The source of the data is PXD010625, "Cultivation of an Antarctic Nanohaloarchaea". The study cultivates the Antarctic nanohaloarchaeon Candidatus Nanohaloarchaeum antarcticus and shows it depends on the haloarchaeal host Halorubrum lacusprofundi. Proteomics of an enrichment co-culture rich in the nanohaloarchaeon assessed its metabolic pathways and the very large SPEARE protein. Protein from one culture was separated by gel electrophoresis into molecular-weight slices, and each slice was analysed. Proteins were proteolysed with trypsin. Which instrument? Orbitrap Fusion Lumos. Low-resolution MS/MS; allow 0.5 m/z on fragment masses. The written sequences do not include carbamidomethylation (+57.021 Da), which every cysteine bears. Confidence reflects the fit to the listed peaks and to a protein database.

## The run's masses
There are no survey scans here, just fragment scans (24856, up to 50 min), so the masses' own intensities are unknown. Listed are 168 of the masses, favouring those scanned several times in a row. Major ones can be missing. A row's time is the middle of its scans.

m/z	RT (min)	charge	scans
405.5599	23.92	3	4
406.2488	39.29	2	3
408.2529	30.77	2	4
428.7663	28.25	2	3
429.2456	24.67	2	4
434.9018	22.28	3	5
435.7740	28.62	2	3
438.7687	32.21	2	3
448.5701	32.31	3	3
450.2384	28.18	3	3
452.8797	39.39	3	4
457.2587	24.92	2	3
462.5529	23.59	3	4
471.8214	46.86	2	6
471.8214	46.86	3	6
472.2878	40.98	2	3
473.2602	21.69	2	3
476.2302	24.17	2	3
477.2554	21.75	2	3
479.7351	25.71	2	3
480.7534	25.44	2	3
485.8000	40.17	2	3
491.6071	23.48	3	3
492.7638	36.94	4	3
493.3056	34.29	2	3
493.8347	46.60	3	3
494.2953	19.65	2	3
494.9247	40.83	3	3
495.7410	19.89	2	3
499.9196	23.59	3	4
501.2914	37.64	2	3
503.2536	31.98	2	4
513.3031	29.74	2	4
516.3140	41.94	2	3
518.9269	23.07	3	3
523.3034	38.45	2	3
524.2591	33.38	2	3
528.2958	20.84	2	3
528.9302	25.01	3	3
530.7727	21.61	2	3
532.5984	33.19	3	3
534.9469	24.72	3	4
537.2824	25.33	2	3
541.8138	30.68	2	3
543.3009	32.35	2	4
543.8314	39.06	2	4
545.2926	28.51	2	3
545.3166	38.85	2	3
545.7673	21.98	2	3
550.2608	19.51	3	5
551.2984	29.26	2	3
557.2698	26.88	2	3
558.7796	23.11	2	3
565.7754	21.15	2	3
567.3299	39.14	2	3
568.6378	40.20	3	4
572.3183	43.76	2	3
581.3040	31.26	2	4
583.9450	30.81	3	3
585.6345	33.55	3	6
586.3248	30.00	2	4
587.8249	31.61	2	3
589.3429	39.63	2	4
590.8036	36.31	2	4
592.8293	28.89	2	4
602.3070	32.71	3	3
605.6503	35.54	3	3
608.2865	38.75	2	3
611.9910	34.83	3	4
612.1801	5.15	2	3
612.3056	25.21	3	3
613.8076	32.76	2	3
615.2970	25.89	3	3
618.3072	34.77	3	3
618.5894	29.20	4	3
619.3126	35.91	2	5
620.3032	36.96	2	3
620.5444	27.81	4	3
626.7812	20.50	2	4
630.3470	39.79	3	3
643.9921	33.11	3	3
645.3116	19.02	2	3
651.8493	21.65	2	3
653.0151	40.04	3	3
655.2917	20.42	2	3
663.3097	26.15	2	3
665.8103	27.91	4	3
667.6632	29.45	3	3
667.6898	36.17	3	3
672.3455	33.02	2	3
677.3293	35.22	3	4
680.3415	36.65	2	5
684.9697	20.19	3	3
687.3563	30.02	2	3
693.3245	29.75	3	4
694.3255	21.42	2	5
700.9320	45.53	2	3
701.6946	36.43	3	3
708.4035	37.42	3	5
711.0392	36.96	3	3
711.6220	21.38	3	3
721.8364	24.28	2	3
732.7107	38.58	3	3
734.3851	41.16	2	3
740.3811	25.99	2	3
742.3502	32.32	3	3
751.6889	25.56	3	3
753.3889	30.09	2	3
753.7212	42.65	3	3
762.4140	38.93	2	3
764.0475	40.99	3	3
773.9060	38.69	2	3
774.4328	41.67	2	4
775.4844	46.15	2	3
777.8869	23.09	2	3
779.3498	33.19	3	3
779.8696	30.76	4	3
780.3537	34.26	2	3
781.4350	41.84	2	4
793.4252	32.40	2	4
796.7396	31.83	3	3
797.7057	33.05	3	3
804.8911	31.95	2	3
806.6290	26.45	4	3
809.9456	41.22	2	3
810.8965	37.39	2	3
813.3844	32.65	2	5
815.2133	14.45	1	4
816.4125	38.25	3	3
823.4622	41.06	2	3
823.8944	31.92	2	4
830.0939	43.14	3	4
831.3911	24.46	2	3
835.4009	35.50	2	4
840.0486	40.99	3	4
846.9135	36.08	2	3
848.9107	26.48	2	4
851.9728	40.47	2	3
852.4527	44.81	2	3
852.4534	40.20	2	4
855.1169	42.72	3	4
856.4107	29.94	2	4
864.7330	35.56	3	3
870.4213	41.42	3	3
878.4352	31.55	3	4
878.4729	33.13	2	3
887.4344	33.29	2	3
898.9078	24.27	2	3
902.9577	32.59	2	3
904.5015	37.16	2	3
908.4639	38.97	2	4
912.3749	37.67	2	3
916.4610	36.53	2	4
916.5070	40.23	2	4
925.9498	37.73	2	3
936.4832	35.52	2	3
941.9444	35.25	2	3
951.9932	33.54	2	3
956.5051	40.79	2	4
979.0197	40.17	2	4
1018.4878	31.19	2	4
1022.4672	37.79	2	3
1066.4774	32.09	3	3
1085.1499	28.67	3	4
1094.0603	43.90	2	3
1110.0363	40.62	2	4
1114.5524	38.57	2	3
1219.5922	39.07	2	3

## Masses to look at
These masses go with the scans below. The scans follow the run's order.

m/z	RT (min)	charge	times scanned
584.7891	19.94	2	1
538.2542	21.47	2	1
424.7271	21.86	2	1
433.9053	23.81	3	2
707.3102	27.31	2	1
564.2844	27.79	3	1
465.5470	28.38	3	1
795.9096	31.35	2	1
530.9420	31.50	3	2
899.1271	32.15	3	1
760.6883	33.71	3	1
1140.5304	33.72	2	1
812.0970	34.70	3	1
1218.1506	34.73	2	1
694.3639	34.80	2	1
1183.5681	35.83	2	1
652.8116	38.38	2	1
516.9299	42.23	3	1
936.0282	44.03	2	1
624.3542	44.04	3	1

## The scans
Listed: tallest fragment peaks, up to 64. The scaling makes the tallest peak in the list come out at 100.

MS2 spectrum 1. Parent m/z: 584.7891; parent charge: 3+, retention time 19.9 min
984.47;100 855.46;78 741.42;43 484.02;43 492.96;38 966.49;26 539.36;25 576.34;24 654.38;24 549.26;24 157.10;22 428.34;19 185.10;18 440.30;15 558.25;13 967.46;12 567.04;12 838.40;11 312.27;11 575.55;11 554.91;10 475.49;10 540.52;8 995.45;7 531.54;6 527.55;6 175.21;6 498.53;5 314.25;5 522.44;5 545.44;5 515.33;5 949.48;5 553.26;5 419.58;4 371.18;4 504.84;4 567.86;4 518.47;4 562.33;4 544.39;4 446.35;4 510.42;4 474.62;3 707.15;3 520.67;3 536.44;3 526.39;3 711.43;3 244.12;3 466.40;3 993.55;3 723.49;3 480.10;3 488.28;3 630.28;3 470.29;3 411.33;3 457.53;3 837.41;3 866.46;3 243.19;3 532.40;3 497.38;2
Candidate: no reliable match

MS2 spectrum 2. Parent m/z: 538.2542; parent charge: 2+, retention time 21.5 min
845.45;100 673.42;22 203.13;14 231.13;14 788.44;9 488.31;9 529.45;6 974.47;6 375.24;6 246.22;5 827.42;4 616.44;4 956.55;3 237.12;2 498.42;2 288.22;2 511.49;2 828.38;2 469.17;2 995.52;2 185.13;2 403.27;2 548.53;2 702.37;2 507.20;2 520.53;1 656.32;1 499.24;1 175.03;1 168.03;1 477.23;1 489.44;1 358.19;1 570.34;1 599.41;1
Candidate: TEGDGQLEAR (99%)
Identified fragments:
203.13: a2
231.13: b2
246.22: y2
488.31: y4
489.44: y4 isotope
529.45: p-H2O++
616.44: y5
673.42: y6
788.44: y7
827.42: y8-H2O
845.45: y8
956.55: y9-H2O
974.47: y9

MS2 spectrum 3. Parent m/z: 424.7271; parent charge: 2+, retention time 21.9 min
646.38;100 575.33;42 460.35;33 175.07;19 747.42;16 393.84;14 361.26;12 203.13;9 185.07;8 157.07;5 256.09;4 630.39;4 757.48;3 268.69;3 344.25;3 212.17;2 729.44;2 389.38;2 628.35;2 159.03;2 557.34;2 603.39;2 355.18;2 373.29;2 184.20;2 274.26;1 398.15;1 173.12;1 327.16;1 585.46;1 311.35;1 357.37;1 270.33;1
Candidate: TTADVSVR (99%)
Identified fragments:
157.07: y1-H2O
175.07: y1 or a2
185.07: b2-H2O
203.13: b2
256.09: b3-H2O
344.25: y3-NH3
361.26: y3
389.38: b4
460.35: y4
575.33: y5
628.35: y6-H2O
646.38: y6
729.44: y7-H2O
747.42: y7

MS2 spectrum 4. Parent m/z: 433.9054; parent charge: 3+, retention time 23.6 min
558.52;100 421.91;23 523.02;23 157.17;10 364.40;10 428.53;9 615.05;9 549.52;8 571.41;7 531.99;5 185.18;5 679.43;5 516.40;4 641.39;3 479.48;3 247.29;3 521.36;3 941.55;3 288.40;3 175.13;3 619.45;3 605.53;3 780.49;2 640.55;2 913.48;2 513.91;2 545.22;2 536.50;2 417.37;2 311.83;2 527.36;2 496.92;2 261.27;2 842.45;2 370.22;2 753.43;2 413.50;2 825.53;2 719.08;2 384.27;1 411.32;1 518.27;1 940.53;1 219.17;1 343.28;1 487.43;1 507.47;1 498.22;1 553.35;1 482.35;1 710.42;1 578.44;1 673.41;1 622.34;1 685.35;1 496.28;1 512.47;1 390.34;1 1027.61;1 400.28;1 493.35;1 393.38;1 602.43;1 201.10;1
Candidate: ALASDDRPVTVR (99%)
Identified fragments:
157.17: a2 or y1-H2O
175.13: y1
185.18: b2
364.40: y6++
421.91: y7++
479.48: y8++
523.02: y9++
549.52: y10-H2O++
558.52: y10++
571.41: y5
615.05: y11++

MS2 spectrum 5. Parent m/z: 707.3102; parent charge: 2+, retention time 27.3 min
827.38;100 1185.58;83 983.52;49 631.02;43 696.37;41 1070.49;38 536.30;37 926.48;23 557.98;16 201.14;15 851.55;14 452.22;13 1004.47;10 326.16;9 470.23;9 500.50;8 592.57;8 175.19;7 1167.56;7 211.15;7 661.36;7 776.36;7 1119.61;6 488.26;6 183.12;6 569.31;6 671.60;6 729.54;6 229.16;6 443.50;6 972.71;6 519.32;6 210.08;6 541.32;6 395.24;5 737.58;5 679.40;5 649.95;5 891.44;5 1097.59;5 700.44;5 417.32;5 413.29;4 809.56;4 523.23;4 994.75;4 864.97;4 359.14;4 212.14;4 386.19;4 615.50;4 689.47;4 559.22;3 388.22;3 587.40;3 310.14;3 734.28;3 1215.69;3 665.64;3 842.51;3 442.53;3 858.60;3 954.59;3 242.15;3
Candidate: EVDSGVMCPTYR (99%)
Identified fragments:
175.19: y1
201.14: a2
211.15: b2-H2O
229.16: b2
326.16: b3-H2O
413.29: b4-H2O
470.23: b5-H2O
488.26: b5
519.32: y4-NH3
536.30: y4
569.31: b6-H2O
587.40: b6
679.40: y5-NH3
696.37: y5
700.44: b7-H2O
827.38: y6
926.48: y7
983.52: y8
1070.49: y9
1167.56: y10-H2O
1185.58: y10

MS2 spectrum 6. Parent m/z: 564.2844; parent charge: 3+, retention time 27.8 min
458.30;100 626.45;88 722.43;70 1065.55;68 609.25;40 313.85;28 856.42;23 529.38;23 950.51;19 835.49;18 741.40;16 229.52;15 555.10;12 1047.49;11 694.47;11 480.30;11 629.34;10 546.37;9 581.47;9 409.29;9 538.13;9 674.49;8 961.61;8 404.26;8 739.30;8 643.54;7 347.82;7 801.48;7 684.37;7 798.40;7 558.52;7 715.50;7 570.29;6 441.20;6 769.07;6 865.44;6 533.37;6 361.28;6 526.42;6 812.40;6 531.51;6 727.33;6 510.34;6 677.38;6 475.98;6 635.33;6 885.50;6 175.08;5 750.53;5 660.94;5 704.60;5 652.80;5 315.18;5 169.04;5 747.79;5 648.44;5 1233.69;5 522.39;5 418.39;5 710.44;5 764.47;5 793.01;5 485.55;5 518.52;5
Candidate: AEAHAEILDDPAPSVR (99%)
Identified fragments:
175.08: y1
313.85: y6++
361.28: y3
409.29: b4 or b8-H2O++
418.39: b8++
458.30: y4
475.98: b9++
480.30: b5
485.55: y9++
529.38: y5
609.25: b6
626.45: y6
694.47: a7
710.44: y13++
722.43: b7
741.40: y7
801.48: y15-H2O++
835.49: b8
856.42: y8
950.51: b9
1047.49: b10-H2O
1065.55: b10
1233.69: b12

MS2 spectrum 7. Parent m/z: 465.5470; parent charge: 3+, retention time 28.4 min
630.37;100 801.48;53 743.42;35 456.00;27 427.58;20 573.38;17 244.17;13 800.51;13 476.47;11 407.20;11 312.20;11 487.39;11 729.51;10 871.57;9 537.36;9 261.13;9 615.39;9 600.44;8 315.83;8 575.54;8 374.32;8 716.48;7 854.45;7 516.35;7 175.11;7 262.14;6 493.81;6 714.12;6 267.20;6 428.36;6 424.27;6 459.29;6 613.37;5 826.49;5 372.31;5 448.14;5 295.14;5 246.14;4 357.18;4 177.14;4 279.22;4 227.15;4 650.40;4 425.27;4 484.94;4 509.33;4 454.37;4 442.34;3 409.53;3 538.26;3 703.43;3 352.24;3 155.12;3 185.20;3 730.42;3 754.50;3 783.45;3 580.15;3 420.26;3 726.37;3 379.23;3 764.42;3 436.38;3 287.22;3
Candidate: GGMYDQIGGGFHR (99%)
Identified fragments:
175.11: y1
246.14: b3
312.20: y2
315.83: y6++
372.31: y7++
436.38: y8++
459.29: y3
493.81: y9++
516.35: y4
573.38: y5
575.54: y10++
630.37: y6
743.42: y7
871.57: y8

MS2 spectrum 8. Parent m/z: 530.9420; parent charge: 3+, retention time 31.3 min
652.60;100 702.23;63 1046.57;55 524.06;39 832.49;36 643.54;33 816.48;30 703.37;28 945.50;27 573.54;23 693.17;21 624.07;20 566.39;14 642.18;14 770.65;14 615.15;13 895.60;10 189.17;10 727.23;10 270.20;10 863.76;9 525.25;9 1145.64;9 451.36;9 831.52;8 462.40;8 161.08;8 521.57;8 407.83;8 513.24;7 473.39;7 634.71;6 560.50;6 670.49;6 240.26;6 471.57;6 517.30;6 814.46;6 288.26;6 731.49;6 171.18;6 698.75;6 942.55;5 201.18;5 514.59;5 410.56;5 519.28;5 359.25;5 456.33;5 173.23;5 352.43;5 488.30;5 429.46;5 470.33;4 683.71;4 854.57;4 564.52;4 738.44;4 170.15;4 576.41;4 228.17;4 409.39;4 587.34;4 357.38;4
Candidate: STVGTVTELHDYLR (99%)
Identified fragments:
161.08: a2
171.18: b2-H2O
189.17: b2
270.20: b3-H2O or y2-H2O
451.36: y3
473.39: y7++
513.24: b10++
517.30: a6
524.06: y8++
566.39: y4
573.54: y9++
624.07: y10++
643.54: b12-H2O++ or y11-H2O++
652.60: y11++ or b12++
702.23: y12++
703.37: y5
816.48: y6
945.50: y7
1046.57: y8
1145.64: y9

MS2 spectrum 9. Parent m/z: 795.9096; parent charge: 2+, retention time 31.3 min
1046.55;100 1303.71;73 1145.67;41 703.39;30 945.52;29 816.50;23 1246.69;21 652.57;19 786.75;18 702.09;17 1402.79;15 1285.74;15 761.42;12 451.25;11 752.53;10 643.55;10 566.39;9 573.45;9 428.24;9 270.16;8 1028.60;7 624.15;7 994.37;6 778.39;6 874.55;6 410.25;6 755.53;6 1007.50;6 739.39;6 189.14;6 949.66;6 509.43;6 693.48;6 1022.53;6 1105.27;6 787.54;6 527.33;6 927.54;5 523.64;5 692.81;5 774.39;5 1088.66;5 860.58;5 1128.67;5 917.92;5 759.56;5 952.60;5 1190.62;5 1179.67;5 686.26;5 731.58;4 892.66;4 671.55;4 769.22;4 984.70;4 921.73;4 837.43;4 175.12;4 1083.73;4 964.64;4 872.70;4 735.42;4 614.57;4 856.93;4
Same neutral mass as scan 8, in a different charge state and at about the same time. The peaks in common include that scan's y4, y5, y6, y7, y8, y9, y9++ and y12++.
Candidate: STVGTVTELHDYLR (99%)
Identified fragments:
175.12: y1
189.14: b2
270.16: b3-H2O
428.24: b5-H2O
451.25: y3
527.33: b6-H2O
566.39: y4
573.45: y9++
643.55: y11-H2O++ or b12-H2O++
652.57: y11++ or b12++
702.09: y12++
703.39: y5
752.53: y13++
786.75: p-H2O++
816.50: y6
860.58: a9
927.54: y7-H2O
945.52: y7
1007.50: b10-H2O
1028.60: y8-H2O
1046.55: y8
1128.67: y9-NH3
1145.67: y9
1246.69: y10
1285.74: y11-H2O or b12-H2O
1303.71: y11
1402.79: y12

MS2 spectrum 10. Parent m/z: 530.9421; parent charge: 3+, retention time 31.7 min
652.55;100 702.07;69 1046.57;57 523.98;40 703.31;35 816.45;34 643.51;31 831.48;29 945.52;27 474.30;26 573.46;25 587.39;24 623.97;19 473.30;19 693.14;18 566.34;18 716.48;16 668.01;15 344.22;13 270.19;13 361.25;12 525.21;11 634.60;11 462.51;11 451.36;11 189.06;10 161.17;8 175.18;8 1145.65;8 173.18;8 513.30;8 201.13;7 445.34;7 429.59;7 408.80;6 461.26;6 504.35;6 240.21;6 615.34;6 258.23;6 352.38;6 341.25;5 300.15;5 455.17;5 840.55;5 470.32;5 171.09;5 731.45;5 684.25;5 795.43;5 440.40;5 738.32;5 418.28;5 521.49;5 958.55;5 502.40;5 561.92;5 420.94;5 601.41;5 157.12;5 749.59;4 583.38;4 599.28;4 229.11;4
The same neutral mass as scan 9, in a different charge state and at about the same time. The peaks in common include that scan's y3, y4, y6, y7, y8, y9, y9++ and y12++.
Candidate: STVGTVTELHDYLR (99%)
Identified fragments:
157.12: y1-H2O
161.17: a2
171.09: b2-H2O
175.18: y1
189.06: b2
270.19: b3-H2O or y2-H2O
352.38: y5++
408.80: y6++
418.28: a5
451.36: y3
473.30: y7++
504.35: b10-H2O++
513.30: b10++
523.98: y8++
561.92: b11-H2O++
566.34: y4
573.46: y9++
623.97: y10++
643.51: b12-H2O++ or y11-H2O++
652.55: y11++ or b12++
693.14: y12-H2O++
702.07: y12++
816.45: y6
945.52: y7
1046.57: y8
1145.65: y9

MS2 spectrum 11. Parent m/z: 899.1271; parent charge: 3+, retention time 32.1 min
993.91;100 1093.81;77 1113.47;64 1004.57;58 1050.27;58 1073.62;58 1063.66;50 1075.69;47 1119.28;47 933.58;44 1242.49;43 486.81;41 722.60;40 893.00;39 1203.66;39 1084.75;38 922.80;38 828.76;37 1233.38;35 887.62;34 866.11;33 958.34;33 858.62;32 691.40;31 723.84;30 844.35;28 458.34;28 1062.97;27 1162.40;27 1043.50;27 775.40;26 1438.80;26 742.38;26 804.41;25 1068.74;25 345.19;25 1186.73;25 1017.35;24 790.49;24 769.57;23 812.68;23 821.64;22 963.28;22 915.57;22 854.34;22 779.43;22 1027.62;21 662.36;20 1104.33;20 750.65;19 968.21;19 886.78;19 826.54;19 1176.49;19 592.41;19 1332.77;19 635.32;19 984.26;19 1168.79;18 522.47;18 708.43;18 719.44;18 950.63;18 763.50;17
Candidate: VGLTHSIAAAGPGDTVLLDDGRIECR as its M+2 isotope (90%)
Identified fragments:
708.43: b7
775.40: y22+++
779.43: b8
790.49: y6
858.62: y15++
922.80: y17++
950.63: a11
958.34: y18++
993.91: y19++
1050.27: y20++
1075.69: b12
1093.81: y21++
1162.40: y22++

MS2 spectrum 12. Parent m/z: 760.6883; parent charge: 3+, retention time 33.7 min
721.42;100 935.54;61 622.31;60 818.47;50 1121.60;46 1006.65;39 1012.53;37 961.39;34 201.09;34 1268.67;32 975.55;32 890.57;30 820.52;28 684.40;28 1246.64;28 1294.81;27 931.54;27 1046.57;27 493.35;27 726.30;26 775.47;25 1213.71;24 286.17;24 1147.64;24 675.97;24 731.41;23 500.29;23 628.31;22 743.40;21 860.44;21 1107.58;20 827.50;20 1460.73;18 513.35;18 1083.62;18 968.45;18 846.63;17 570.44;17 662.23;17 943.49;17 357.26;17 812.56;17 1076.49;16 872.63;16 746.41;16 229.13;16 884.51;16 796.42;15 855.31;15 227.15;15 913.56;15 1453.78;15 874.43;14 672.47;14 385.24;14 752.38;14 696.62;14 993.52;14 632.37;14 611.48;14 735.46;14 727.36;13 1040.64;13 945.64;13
Candidate: DIGVDPETGQFDADVVETGTSK (99%)
Identified fragments:
201.09: a2
229.13: b2
286.17: b3
357.26: a4
385.24: b4
493.35: y5
500.29: b5
622.31: y6
721.42: y7
726.30: b7
820.52: y8
827.50: b8
884.51: b9
935.54: y9
1006.65: y10
1012.53: b10
1121.60: y11
1268.67: y12
1453.78: y14
1460.73: b14

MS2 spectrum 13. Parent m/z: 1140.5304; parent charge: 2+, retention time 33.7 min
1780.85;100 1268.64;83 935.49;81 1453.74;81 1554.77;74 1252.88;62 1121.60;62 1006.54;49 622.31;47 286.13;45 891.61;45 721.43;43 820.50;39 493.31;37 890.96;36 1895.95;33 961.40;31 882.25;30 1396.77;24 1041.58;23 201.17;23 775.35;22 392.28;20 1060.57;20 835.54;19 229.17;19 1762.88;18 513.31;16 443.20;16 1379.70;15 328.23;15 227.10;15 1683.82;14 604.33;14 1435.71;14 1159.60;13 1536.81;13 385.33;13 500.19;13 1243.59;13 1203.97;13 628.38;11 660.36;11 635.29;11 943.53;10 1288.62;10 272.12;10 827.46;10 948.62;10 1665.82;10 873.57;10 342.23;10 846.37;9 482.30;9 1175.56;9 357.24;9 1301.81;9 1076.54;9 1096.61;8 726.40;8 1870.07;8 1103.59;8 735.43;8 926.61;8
The same neutral mass as scan 12, at another charge and at about the same time. Recurring here: that scan's y6, y7, y8, y9, y10, y11, y12 and y14.
Candidate: DIGVDPETGQFDADVVETGTSK (99%)
Identified fragments:
201.17: a2
229.17: b2
286.13: b3
357.24: a4
385.33: b4
392.28: y4
482.30: b5-H2O
493.31: y5
500.19: b5
604.33: y6-H2O
622.31: y6
721.43: y7
726.40: b7
820.50: y8
827.46: b8
890.96: y17++
935.49: y9
948.62: y18++
1006.54: y10
1103.59: y11-H2O
1121.60: y11
1159.60: b11
1268.64: y12
1379.70: y13-NH3
1396.77: y13
1435.71: y14-H2O
1453.74: y14
1536.81: y15-H2O
1554.77: y15
1665.82: y16-H2O
1683.82: y16
1762.88: y17-H2O
1780.85: y17
1895.95: y18

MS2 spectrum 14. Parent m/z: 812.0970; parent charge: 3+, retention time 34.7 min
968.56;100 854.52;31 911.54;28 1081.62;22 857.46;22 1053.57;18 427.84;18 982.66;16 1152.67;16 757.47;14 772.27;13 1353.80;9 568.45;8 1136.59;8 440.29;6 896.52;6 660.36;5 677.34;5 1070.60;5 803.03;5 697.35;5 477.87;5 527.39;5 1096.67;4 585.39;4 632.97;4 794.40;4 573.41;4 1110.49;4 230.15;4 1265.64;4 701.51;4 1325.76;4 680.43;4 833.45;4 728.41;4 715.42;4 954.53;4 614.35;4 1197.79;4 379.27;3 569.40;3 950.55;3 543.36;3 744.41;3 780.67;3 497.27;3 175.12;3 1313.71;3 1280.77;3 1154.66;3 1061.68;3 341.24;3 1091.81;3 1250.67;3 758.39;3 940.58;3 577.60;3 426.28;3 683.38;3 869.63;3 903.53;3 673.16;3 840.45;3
Candidate: IAVGVQCEPVTQAIGGPPSAIVDR (99%)
Identified fragments:
175.12: y1
341.24: b4
379.27: y7++
427.84: y8++
440.29: b5
568.45: b6
569.40: b6 isotope
573.41: y5
660.36: y6
677.34: b13++
728.41: b7
757.47: y7
758.39: y7 isotope
840.45: b8-NH3
854.52: y8
857.46: b8
911.54: y9
950.55: y10-H2O
954.53: b9
968.56: y10
1053.57: b10
1081.62: y11
1136.59: b11-H2O
1152.67: y12
1154.66: b11
1265.64: b12-NH3
1280.77: y13
1353.80: b13

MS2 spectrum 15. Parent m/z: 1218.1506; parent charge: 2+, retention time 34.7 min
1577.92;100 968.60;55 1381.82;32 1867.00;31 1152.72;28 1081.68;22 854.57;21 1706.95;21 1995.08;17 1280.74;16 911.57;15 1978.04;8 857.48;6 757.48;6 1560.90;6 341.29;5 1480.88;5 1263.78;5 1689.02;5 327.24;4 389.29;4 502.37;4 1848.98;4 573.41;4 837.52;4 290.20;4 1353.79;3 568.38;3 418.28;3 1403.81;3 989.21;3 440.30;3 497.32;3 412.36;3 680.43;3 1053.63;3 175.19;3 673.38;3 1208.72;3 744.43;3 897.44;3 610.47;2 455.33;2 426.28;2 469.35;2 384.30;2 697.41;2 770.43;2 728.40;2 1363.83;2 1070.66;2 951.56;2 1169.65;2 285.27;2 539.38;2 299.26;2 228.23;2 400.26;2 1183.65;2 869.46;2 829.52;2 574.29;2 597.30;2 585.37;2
Candidate: IAVGVQCEPVTQAIGGPPSAIVDR as its M+1 isotope (90%)
Identified fragments:
175.19: y1
290.20: y2
341.29: b4
389.29: y3
412.36: a5
440.30: b5
502.37: y4
568.38: b6
573.41: y5
574.29: y5 isotope
728.40: b7
757.48: y7
829.52: a8
837.52: y8-NH3
854.57: y8
857.48: b8
911.57: y9
951.56: y10-NH3
968.60: y10
989.21: y19-H2O++
1053.63: b10
1081.68: y11
1152.72: y12
1208.72: p-H2O++
1263.78: y13-NH3
1280.74: y13
1353.79: b13
1363.83: y14-H2O
1381.82: y14
1480.88: y15
1560.90: y16-NH3
1577.92: y16
1689.02: y17-H2O
1706.95: y17
1848.98: y18-H2O
1867.00: y18
1978.04: y19-NH3
1995.08: y19

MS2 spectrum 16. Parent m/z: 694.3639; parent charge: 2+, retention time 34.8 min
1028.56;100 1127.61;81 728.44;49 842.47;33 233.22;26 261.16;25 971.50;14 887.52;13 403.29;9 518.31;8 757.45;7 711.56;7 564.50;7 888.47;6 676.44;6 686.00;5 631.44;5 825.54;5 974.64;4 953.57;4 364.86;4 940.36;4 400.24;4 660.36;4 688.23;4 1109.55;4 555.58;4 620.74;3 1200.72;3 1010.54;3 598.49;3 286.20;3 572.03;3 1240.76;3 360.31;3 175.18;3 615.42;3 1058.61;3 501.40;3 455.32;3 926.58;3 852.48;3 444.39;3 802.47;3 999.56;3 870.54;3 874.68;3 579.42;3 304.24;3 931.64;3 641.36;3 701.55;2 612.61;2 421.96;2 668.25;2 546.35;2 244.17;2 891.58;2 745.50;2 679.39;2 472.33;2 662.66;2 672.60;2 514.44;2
Candidate: FLVGENPLDVER (99%)
Identified fragments:
175.18: y1
233.22: a2
261.16: b2
286.20: y2-H2O
304.24: y2
360.31: b3
364.86: y6++
403.29: y3
546.35: b5
631.44: y5
660.36: b6
728.44: y6
757.45: b7
825.54: y7-NH3
842.47: y7
852.48: b8-H2O
870.54: b8
953.57: y8-H2O
971.50: y8
1010.54: y9-H2O
1028.56: y9
1109.55: y10-H2O
1127.61: y10
1240.76: y11

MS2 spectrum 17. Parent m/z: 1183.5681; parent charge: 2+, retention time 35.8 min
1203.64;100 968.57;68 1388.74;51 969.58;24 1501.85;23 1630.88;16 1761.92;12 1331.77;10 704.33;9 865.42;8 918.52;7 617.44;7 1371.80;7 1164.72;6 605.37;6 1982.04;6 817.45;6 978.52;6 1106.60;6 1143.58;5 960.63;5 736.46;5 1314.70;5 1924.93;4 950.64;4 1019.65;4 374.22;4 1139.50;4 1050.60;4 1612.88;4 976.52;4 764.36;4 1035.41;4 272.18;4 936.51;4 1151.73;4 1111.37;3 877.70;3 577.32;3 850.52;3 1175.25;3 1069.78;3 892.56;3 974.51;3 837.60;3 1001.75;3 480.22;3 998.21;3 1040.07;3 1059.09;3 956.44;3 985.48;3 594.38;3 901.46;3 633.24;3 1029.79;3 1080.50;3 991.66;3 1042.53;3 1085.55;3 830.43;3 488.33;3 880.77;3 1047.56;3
Candidate: DVGLGYMELGQPSTTLSGGEAQR (99%)
Identified fragments:
272.18: b3
374.22: y3
577.32: a6
605.37: b6
617.44: y6
704.33: y7
736.46: b7
817.45: y8
865.42: b8
901.46: y9-NH3
918.52: y9
950.64: a9
960.63: b9-H2O
978.52: b9
991.66: y19++
1019.65: y10
1035.41: b10
1106.60: y11
1203.64: y12
1314.70: y13-NH3
1331.77: y13
1371.80: y14-NH3
1388.74: y14
1501.85: y15
1612.88: y16-H2O
1630.88: y16
1761.92: y17
1924.93: y18
1982.04: y19

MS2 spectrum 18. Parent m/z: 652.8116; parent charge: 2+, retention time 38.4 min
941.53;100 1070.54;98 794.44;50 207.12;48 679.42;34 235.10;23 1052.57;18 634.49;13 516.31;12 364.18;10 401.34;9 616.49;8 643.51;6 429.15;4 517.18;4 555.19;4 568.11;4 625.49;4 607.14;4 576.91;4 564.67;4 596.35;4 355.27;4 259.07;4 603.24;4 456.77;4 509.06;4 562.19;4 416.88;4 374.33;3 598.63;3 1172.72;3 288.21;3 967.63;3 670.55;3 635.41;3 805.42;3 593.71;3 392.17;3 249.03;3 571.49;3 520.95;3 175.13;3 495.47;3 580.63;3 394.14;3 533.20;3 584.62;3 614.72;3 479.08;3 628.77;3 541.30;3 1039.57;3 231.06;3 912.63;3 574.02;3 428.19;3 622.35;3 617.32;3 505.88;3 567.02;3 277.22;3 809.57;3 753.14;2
Candidate: SFEFDYDLLR (99%)
Identified fragments:
175.13: y1
207.12: a2
235.10: b2
288.21: y2
364.18: b3
401.34: y3
516.31: y4
517.18: y4 isotope
679.42: y5
794.44: y6
941.53: y7
1052.57: y8-H2O
1070.54: y8

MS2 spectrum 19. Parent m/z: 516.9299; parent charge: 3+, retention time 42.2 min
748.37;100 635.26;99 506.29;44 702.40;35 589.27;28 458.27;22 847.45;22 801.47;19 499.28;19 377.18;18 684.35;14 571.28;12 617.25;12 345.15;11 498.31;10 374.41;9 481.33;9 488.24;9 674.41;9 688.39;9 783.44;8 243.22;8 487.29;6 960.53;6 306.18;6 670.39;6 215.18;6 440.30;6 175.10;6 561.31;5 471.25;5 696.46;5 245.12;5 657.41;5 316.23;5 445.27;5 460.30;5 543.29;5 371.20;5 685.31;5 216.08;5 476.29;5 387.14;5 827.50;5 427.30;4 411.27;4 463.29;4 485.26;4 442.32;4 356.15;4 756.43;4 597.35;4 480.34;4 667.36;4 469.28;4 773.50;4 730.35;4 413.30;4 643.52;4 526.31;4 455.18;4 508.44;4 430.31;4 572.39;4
Candidate: SQEIMLVLEEAMR (99%)
Identified fragments:
175.10: y1
306.18: y2
345.15: b3
377.18: y3
440.30: b4-H2O
458.27: b4
488.24: y4-H2O
506.29: y4
571.28: b5-H2O
572.39: b5-H2O isotope
589.27: b5
617.25: y5-H2O
635.26: y5
667.36: y11++
674.41: a6
684.35: b6-H2O
702.40: b6
730.35: y6-H2O
748.37: y6
783.44: b7-H2O
801.47: b7
847.45: y7
960.53: y8

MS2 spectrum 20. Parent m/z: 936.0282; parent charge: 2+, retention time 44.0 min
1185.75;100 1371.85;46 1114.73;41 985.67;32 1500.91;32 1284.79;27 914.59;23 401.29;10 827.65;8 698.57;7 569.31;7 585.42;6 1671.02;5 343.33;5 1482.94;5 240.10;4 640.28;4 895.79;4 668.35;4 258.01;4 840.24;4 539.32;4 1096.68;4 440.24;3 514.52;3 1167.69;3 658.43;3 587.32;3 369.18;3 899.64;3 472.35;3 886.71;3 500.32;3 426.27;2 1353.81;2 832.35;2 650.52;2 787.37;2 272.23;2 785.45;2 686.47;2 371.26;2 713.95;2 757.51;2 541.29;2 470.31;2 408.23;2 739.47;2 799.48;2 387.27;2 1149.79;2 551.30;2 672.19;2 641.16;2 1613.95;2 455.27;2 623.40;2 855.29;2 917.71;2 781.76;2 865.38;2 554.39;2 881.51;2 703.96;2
Candidate: no reliable match

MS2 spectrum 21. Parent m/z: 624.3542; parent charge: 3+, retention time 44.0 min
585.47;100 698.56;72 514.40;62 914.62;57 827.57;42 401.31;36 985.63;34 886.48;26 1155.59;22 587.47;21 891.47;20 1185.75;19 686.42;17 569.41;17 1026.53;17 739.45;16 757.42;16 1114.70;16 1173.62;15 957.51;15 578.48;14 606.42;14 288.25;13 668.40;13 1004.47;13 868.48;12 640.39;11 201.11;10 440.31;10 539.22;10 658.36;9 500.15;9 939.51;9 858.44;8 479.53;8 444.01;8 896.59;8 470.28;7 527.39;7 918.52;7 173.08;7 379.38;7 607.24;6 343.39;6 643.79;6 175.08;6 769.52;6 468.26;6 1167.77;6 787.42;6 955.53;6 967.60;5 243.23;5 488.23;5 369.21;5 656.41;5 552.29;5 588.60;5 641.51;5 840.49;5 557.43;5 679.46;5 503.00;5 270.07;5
Candidate: unknown

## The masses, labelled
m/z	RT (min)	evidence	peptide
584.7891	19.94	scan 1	no label
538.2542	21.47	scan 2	TEGDGQLEAR
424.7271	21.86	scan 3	TTADVSVR
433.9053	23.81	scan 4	ALASDDRPVTVR
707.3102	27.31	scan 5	EVDSGVMCPTYR
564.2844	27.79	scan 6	AEAHAEILDDPAPSVR
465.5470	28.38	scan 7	GGMYDQIGGGFHR
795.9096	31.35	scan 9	STVGTVTELHDYLR
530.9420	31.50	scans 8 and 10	STVGTVTELHDYLR
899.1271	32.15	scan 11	VGLTHSIAAAGPGDTVLLDDGRIECR as its M+2 isotope
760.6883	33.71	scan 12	DIGVDPETGQFDADVVETGTSK
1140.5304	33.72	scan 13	DIGVDPETGQFDADVVETGTSK
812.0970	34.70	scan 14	IAVGVQCEPVTQAIGGPPSAIVDR
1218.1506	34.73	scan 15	IAVGVQCEPVTQAIGGPPSAIVDR as its M+1 isotope
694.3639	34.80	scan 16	FLVGENPLDVER
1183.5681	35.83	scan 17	DVGLGYMELGQPSTTLSGGEAQR
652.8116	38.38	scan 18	SFEFDYDLLR
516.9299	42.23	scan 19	SQEIMLVLEEAMR
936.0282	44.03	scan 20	no label
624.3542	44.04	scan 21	no label